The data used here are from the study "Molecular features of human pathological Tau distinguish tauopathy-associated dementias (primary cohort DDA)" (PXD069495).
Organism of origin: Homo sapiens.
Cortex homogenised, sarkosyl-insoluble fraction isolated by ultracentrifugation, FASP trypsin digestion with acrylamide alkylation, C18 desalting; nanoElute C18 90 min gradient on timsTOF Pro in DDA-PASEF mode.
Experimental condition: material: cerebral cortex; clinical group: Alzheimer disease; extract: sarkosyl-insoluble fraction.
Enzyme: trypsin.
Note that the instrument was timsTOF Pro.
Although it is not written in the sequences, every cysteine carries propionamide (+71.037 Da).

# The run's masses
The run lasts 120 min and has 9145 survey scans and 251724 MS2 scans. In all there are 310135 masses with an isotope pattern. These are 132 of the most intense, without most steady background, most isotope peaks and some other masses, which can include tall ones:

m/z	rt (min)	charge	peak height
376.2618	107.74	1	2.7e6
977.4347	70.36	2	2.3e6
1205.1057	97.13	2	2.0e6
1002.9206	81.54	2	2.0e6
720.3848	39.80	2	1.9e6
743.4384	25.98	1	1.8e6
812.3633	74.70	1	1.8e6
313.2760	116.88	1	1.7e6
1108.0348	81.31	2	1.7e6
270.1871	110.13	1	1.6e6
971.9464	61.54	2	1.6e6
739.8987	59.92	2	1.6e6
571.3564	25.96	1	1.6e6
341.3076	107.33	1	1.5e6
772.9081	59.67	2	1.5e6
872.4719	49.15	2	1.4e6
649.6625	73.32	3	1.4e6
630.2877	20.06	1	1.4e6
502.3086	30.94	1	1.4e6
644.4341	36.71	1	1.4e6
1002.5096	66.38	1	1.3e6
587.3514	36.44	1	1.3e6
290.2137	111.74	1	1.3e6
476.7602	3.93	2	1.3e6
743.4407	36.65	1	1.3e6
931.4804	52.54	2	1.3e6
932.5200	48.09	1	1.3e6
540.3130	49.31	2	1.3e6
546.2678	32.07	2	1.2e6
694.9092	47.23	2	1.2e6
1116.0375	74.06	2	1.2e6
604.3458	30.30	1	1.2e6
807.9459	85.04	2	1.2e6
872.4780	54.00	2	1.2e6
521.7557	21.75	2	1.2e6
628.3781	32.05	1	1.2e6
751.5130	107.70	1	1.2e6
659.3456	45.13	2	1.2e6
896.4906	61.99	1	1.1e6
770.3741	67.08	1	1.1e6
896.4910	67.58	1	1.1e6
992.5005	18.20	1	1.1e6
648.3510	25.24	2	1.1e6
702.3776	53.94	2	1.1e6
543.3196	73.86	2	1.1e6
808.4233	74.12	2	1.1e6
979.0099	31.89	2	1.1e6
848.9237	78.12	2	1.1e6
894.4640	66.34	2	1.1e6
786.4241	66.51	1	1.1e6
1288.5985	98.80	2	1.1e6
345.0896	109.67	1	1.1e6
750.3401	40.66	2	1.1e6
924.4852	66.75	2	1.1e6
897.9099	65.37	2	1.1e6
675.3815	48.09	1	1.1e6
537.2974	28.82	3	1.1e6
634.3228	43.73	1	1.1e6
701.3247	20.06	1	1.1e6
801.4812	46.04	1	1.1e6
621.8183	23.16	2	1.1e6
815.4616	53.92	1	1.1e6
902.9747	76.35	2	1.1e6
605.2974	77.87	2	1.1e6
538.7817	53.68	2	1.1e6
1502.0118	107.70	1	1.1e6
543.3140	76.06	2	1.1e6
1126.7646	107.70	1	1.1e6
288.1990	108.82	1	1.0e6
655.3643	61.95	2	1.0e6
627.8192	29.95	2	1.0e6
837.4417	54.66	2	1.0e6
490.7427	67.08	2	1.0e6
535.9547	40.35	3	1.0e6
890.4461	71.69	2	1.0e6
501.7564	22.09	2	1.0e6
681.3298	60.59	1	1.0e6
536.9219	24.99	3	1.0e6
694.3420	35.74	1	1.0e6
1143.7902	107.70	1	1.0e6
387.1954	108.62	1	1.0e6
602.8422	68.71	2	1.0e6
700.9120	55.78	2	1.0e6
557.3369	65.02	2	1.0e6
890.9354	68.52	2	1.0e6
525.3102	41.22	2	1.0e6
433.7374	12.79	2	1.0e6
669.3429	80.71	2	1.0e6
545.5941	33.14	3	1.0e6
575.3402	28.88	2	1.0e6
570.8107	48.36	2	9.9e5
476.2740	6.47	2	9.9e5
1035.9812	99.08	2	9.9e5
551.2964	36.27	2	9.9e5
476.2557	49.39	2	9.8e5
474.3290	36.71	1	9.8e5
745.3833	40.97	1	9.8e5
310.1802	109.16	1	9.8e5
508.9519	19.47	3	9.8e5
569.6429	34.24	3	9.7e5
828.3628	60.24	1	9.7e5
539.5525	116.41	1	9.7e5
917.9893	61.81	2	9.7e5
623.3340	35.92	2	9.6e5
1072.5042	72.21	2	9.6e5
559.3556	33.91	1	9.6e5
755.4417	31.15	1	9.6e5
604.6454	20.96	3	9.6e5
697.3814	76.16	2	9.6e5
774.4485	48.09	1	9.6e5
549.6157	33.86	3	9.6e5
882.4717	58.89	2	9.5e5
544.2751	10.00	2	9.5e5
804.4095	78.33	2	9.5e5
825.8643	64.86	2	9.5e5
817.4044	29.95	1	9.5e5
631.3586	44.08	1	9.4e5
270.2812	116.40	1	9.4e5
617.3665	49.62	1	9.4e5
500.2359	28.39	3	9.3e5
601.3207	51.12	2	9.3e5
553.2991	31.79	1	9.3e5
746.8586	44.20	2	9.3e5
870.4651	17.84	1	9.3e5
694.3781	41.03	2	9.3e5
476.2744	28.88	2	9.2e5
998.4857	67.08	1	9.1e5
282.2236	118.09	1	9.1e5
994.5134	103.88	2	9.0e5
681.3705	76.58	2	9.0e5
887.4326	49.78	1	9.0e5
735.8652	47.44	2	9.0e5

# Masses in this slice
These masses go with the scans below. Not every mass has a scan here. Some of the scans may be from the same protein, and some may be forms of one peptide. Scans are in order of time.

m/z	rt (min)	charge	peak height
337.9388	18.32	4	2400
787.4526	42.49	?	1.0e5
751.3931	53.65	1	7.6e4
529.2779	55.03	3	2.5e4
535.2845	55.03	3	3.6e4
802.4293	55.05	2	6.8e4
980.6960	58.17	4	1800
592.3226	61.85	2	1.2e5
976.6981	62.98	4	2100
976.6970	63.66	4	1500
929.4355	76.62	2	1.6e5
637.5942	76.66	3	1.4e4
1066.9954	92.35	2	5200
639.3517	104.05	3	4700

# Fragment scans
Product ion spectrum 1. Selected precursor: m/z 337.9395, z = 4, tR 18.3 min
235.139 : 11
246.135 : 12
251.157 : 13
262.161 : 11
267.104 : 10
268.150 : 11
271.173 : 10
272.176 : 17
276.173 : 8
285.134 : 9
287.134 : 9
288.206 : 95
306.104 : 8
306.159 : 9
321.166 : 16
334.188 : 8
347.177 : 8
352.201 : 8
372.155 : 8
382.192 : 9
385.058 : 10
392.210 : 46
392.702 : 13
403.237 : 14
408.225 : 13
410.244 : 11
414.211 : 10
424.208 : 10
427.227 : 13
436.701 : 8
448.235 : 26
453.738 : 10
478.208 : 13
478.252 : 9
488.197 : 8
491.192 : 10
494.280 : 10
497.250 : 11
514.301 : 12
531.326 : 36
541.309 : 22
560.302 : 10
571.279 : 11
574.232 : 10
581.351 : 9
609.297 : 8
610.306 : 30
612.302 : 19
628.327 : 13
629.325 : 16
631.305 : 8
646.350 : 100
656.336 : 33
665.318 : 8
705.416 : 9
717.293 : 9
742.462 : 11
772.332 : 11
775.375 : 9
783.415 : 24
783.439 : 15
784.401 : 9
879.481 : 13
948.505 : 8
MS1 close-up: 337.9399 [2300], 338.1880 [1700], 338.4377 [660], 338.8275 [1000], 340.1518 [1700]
Leading candidate: PLQNLHDKDLR - 99%
Assignments:
y2-NH3	271.173
y2	288.206
b6²⁺	352.201
y6²⁺	392.210
y3	403.237
y4-NH3	514.301
y4	531.326
y5-NH3	629.325
y5	646.350
y6	783.415
y7-NH3	879.481

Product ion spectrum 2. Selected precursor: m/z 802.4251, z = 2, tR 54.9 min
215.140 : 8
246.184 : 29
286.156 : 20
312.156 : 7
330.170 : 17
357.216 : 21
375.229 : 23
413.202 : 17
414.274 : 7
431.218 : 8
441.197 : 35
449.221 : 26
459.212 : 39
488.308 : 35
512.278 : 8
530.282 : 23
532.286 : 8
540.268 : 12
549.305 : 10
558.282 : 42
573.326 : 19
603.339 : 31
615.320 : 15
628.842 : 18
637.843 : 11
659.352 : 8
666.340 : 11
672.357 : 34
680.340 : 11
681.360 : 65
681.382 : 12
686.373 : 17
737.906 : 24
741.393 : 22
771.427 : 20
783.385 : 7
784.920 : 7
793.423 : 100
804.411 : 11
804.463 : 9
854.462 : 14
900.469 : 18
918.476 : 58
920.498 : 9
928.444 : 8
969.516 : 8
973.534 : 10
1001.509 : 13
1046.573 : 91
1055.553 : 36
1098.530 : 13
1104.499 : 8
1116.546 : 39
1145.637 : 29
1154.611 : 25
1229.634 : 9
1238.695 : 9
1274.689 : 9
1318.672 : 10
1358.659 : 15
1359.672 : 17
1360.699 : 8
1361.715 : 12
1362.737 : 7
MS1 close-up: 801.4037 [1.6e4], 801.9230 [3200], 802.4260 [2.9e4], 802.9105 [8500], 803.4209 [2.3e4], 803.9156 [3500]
Leading candidate: ELSEVKDSLDIEVK - 99%
Assignments:
a2	215.140
y2	246.184
b3-H2O	312.156
b3	330.170
y3-H2O	357.216
y3	375.229
a4	431.218
b4-H2O	441.197
b4	459.212
y4	488.308
a5	530.282
b5-H2O	540.268
b5	558.282
y10²⁺	573.326
y5	603.339
b11²⁺	615.320
y11-H2O²⁺	628.842
y11²⁺	637.843
y12-H2O²⁺	672.357
y12²⁺	681.360
b6	686.373
y13²⁺	737.906
b7-H2O	783.385
precursor-H2O²⁺	793.423
y8-H2O	900.469
y8	918.476
b9	1001.509
y9	1046.573
b10-H2O	1098.530
b10	1116.546
y10	1145.637
b11	1229.634
y11	1274.689
b12	1358.659
b12 iso1	1359.672
y12	1361.715

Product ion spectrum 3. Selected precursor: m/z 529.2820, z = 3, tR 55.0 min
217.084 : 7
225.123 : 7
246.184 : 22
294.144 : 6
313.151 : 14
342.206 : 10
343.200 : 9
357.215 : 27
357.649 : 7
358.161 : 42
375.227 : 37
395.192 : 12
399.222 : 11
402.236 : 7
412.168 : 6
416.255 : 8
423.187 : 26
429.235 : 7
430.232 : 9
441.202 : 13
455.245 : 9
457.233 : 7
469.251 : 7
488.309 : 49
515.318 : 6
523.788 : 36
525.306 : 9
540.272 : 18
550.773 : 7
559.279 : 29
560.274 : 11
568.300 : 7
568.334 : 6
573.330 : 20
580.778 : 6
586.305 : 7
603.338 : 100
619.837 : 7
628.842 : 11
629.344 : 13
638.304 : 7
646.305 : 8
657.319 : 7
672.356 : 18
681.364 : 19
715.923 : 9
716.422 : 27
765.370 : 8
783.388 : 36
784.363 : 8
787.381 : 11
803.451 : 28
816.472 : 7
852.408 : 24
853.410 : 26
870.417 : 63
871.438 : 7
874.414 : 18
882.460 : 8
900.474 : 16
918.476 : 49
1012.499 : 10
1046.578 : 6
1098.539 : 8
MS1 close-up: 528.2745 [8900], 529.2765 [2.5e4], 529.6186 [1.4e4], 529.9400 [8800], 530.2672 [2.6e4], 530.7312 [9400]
Compared with scan 2, this peptide measures about 18.01 Da lighter. Shared peaks include scan 2's y2, y3, y4, y5, y8, y9, y10²⁺ and y12²⁺. Moved by the same mass: scan 2's b4 to 441.202, b5 to 540.272, b10 to 1098.539.
Leading candidate: [Glu->pyro-Glu]-ELSEVKDSLDIEVK - 65%
Assignments:
internal SE	217.084
b2	225.123
y2	246.184
b3-H2O	294.144
internal LDI	342.206
internal VKD	343.200
y3-H2O	357.215
internal DIE	358.161
y3	375.227
y7²⁺	402.236
b4-H2O	423.187
internal LSEV	429.235
internal VKDS	430.232
b4	441.202
internal DIEV	457.233
y4	488.309
y9²⁺	523.788
b5	540.272
y10²⁺	573.330
y5-NH3	586.305
y5	603.338
y11-H2O²⁺	628.842
y11-NH3²⁺	629.344
y12-H2O²⁺	672.356
y12²⁺	681.364
y6	716.422
b7-H2O	765.370
b7	783.388
y7	803.451
b8-H2O	852.408
b8-NH3	853.410
b8	870.417
y8-H2O	900.474
y8	918.476
y9	1046.578
b10	1098.539

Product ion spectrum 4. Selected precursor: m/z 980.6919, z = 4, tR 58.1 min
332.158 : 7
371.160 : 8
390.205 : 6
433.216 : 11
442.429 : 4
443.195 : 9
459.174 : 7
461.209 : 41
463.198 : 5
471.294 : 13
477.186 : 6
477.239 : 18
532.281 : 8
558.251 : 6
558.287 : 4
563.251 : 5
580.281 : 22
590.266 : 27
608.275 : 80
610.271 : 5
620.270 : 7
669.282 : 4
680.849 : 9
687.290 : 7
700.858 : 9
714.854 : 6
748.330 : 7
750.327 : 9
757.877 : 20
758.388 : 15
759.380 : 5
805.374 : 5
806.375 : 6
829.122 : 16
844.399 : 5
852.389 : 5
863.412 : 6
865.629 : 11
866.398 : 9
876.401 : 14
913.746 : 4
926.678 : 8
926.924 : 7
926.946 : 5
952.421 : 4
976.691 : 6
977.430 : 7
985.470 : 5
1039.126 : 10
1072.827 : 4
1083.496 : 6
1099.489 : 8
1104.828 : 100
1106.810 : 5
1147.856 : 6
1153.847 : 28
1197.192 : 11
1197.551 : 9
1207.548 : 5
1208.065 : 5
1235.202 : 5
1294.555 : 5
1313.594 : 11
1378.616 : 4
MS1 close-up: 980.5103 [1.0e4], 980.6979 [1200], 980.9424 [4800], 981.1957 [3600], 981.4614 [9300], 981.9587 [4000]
Leading candidate: MSLEFPTGDSTQPN[Deamidated]GGLSHTGTPKPSGVQM[Oxidation]DQPCCR - 65%; MSLEFPTGDSTQPN[Deamidated]GGLSHTGTP[Oxidation]KPSGVQMDQPCCR - 5%; MSLEFPTGDSTQPN[Deamidated]GGLSHTGTPKP[Oxidation]SGVQMDQPCCR - 5%
The fragments leave the site open.
Assignments, assuming the first:
b3	332.158
internal LEF	390.205
b4-H2O	443.195
b4	461.209
a5	580.281
b5-H2O	590.266
b5	608.275
y4	620.270
y5	748.330
y22³⁺	805.374
b7	806.375
y14²⁺	852.389
b8	863.412
y26³⁺	952.421
y31³⁺	1104.828
y32³⁺	1153.847
y22²⁺	1207.548
b12	1294.555
b26²⁺	1313.594

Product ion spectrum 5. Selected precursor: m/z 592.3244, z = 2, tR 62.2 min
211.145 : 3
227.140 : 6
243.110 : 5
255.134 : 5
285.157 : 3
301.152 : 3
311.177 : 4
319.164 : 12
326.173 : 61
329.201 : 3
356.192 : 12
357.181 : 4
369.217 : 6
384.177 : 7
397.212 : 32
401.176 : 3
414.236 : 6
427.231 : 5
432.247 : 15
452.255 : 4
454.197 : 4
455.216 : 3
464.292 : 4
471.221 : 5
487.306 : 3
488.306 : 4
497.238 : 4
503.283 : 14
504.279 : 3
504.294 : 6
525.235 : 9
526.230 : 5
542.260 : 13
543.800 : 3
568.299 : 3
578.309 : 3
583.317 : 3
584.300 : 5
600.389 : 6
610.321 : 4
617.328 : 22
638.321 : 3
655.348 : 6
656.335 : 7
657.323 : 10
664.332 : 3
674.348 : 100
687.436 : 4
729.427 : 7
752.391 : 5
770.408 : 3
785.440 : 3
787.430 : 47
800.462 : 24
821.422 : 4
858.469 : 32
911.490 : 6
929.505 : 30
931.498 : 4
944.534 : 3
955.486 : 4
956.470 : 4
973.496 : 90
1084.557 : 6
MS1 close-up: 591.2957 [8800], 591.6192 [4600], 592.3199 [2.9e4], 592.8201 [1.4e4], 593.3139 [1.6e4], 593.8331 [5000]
Leading candidate: IPDEELRQAL - 99%
Assignments:
b2	211.145
b3	326.173
b7²⁺	427.231
b4	455.216
y4	487.306
precursor-H2O²⁺	583.317
y5	600.389
y6	729.427
y7	858.469
y8-H2O	955.486
y8-NH3	956.470
y8	973.496

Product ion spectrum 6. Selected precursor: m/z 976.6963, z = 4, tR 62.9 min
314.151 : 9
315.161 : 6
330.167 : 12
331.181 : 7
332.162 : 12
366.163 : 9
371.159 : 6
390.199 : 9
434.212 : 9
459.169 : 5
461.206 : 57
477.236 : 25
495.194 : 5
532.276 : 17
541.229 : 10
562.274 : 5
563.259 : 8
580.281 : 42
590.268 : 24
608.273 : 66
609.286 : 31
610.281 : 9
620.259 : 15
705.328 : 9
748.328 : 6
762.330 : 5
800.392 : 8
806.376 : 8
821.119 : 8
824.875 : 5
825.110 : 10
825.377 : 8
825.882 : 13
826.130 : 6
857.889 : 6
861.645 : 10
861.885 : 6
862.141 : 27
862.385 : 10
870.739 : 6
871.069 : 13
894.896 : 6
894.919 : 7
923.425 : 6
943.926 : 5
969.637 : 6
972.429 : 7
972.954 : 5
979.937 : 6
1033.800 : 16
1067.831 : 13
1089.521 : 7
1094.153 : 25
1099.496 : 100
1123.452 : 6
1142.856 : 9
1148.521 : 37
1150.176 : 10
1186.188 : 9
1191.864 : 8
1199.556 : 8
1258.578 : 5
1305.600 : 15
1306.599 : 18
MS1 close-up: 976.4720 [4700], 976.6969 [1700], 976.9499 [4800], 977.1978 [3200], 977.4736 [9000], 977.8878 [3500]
Leading candidate: MSLEFPTGDSTQPN[Deamidated]GGLSHTGTPKPSGVQMDQPCCR - 85%
Assignments:
b3-H2O	314.151
internal SLE	330.167
b3	332.162
internal PTGD	371.159
internal LEF	390.199
b4	461.206
internal SLEF	477.236
y14³⁺	563.259
a5	580.281
b5-H2O	590.268
b5	608.273
y4	620.259
b6	705.328
y5	748.328
b7	806.376
y24³⁺	870.739
y24³⁺ iso1	871.069
y15²⁺	894.919
y16²⁺	923.425
y35⁴⁺	943.926
precursor-NH3⁴⁺	972.429
y31³⁺	1099.496
y32³⁺	1148.521
y22²⁺	1199.556
y24²⁺	1305.600

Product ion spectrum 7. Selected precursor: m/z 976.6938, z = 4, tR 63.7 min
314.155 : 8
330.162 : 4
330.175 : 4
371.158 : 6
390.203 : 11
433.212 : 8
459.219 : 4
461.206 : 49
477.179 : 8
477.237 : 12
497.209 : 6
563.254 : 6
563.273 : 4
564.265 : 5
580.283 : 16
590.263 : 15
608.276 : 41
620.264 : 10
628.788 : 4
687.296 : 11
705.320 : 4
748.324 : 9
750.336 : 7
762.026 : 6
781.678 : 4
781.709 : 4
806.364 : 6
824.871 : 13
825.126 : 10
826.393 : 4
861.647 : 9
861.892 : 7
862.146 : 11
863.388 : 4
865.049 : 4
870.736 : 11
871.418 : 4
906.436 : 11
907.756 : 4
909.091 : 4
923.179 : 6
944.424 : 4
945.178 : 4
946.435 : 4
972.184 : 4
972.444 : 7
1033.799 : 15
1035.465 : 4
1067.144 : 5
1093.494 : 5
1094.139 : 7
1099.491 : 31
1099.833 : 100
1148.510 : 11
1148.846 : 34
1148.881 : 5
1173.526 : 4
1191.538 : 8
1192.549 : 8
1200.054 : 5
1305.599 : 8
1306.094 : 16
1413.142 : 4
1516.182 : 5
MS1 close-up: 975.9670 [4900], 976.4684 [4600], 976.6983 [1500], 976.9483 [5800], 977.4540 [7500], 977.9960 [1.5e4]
Same precursor as scan 6. Recurring here: scan 6's b7, y4, y5, y14³⁺, y24²⁺, y24³⁺, y31³⁺ and y32³⁺.
Leading candidate: MSLEFPTGDSTQPN[Deamidated]GGLSHTGTPKPSGVQMDQPCCR - 60%; MSLEFPTGDSTQPNGGLSHTGTPKPSGVQ[Deamidated]MDQPCCR - 20%
The fragments leave the site open.
Assignments, assuming the first:
b3-H2O	314.155
internal PTGD	371.158
internal LEF	390.203
a4	433.212
b4	461.206
internal SLEF	477.237
y14³⁺	563.254
a5	580.283
b5-H2O	590.263
b5	608.276
y4	620.264
b6	705.320
y5	748.324
y20³⁺	762.026
b7	806.364
b8	863.388
y24³⁺	870.736
precursor-H2O⁴⁺	972.184
precursor-NH3⁴⁺	972.444
y30³⁺	1067.144
y31³⁺	1099.491
y31³⁺ iso1	1099.833
y32³⁺	1148.510
y32³⁺ iso1	1148.846
y33³⁺	1191.538
y24²⁺	1305.599
y24²⁺ iso1	1306.094

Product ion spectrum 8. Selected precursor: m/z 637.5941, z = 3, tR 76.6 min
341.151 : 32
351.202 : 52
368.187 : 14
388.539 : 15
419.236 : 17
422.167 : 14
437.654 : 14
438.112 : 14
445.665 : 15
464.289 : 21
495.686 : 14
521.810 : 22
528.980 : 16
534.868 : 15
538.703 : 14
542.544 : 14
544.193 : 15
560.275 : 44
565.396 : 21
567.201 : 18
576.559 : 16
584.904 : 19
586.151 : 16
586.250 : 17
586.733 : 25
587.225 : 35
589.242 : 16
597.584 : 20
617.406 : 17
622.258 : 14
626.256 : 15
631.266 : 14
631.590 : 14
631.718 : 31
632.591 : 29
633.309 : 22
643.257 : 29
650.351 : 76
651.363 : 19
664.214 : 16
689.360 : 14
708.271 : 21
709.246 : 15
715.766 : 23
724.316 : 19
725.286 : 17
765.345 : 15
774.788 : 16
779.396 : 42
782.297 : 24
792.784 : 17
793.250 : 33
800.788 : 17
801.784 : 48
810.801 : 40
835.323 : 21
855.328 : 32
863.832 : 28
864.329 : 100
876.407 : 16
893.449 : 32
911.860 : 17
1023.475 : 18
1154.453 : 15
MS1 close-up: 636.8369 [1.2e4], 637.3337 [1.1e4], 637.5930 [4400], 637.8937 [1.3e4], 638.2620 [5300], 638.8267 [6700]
Leading candidate: ALYDFEPENEGELGFK + an iron(III) ion in place of three protons (+52.911 Da) (site open) - 90%
Assignments:
y3	351.202
y4	464.289
y10²⁺	560.275
precursor-H2O³⁺	631.590
y6	650.351
y12-H2O²⁺	715.766
y7	779.396
y13²⁺	782.297
y14-NH3²⁺	855.328
y14²⁺	863.832
y8-NH3	876.407
y8	893.449
y15-NH3²⁺	911.860

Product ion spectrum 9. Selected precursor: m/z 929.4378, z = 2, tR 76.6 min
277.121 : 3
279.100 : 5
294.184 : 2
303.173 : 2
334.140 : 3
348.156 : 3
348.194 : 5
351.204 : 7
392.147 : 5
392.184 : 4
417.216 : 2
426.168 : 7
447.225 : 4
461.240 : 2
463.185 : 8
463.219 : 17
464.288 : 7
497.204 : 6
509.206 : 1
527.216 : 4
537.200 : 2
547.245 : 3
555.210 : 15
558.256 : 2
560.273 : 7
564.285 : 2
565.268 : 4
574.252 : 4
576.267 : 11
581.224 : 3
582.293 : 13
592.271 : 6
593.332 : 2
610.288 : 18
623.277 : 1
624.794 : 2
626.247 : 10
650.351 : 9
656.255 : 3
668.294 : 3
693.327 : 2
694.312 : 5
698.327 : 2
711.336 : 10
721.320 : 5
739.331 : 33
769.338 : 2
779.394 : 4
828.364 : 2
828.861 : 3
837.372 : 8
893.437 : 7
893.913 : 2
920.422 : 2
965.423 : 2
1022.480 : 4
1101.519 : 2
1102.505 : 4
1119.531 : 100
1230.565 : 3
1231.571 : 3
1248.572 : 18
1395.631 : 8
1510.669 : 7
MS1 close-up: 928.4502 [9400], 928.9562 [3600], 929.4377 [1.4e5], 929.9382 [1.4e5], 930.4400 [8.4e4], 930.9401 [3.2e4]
Against scan 8, this peptide measures about 52.90 Da lighter. The peaks in common include scan 8's y3, y4, y6, y7, y8 and y10²⁺. Shifted by that mass, divided by the ion's charge: that scan's y14²⁺ to 837.372.
Leading candidate: ALYDFEPENEGELGFK - 99%
Assignments:
internal FE	277.121
internal YD	279.100
y2	294.184
b3	348.194
y3	351.204
internal DFE	392.147
internal LYD	392.184
internal YDF	426.168
y8²⁺	447.225
b4	463.219
y4	464.288
internal YDFE	555.210
y10²⁺	560.273
a5	582.293
b5-H2O	592.271
y5	593.332
b5	610.288
y11²⁺	624.794
y6	650.351
internal PENEGE	656.255
y12²⁺	698.327
a6	711.336
b6-H2O	721.320
b6	739.331
y7	779.394
y14-H2O²⁺	828.364
y14-NH3²⁺	828.861
y14²⁺	837.372
y8	893.437
y15²⁺	893.913
precursor-H2O²⁺	920.422
b8	965.423
y9	1022.480
y10-H2O	1101.519
y10-NH3	1102.505
y10	1119.531
y11-H2O	1230.565
y11-H2O iso1	1231.571
y11	1248.572
y12	1395.631
y13	1510.669

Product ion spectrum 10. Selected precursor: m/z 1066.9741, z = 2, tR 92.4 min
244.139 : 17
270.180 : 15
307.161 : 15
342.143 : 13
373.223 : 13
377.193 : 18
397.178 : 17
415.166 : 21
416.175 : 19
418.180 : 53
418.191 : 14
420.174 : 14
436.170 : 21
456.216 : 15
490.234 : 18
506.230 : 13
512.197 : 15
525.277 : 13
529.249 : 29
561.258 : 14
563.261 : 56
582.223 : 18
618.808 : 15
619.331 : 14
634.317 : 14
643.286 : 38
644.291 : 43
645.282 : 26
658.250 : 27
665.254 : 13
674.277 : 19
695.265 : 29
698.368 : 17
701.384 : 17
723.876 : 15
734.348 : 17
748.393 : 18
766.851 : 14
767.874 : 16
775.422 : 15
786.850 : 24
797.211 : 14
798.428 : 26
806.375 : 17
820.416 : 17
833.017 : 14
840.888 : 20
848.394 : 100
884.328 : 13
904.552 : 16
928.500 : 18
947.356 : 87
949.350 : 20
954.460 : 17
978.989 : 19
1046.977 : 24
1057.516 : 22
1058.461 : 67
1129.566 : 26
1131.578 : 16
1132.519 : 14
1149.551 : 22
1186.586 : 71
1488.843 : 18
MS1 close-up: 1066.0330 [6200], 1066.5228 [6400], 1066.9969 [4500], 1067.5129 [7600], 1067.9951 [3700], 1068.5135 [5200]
Leading candidate: [Glu->pyro-Glu]-ELGDDCNFGPALGEVGEAMR - 40%
Assignments:
y3	377.193
b5	512.197
y5	563.261
y8	848.394
b8	947.356
precursor-NH3²⁺	1058.461
y11	1129.566
y12	1186.586

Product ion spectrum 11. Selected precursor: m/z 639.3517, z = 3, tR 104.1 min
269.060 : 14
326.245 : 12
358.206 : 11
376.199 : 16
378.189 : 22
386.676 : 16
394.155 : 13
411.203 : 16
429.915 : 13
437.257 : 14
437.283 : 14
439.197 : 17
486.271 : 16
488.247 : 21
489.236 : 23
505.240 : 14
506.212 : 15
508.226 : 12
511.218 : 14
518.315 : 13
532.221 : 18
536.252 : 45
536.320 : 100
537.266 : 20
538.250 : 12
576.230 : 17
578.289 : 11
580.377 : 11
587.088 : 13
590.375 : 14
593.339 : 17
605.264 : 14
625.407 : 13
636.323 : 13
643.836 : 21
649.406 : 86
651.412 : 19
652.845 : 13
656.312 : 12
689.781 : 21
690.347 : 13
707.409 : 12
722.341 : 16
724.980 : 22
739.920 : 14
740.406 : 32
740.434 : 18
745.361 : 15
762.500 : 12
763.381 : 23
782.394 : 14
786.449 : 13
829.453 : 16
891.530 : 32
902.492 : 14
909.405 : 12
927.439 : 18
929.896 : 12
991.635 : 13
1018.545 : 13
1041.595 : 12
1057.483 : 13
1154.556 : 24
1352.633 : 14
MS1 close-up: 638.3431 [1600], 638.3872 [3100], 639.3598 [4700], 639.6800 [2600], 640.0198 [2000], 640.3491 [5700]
Leading candidate: SGFFPINYVEILVALPH - 99%
Assignments:
internal ILV	326.245
a4	411.203
y4	437.257
b4	439.197
b5	536.252
y5	536.320
y6	649.406
y7	762.500
b7	763.381
y8	891.530
b10	1154.556

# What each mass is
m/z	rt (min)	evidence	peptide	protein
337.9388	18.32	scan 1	PLQNLHDKDLR	SH3GL2
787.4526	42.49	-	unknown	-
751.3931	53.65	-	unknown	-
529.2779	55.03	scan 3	[Glu->pyro-Glu]-ELSEVKDSLDIEVK (uncertain)	SH3GL2, if the peptide is right
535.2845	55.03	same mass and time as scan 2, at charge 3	ELSEVKDSLDIEVK	SH3GL2
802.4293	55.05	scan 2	ELSEVKDSLDIEVK	SH3GL2
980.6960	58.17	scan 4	MSLEFPTGDSTQPN[Deamidated]GGLSHTGTPKPSGVQM[Oxidation]DQPCCR (uncertain)	SH3GL2, if the peptide is right
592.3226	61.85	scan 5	IPDEELRQAL	SH3GL2 (or a close relative)
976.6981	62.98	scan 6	MSLEFPTGDSTQPN[Deamidated]GGLSHTGTPKPSGVQMDQPCCR	SH3GL2
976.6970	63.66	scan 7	MSLEFPTGDSTQPN[Deamidated]GGLSHTGTPKPSGVQMDQPCCR (uncertain)	SH3GL2, if the peptide is right
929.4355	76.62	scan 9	ALYDFEPENEGELGFK	SH3GL2
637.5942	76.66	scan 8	ALYDFEPENEGELGFK + an iron(III) ion in place of three protons (+52.911 Da) (site open)	SH3GL2
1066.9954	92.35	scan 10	[Glu->pyro-Glu]-ELGDDCNFGPALGEVGEAMR (only a guess)	SH3GL2, if the peptide is right
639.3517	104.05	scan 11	SGFFPINYVEILVALPH	SH3GL2

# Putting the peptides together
- Scans 1, 2, 5, 6, 8, 9 and 11: 6 peptides of Endophilin-A1 (SH3GL2, Q99962). These scans cover residues 123-136, 142-152, 178-187, 261-312 and 336-352 of its 352 residues. 1 of the peptides could also come from a close relative. Scans 3, 4, 7 and 10 may belong here too.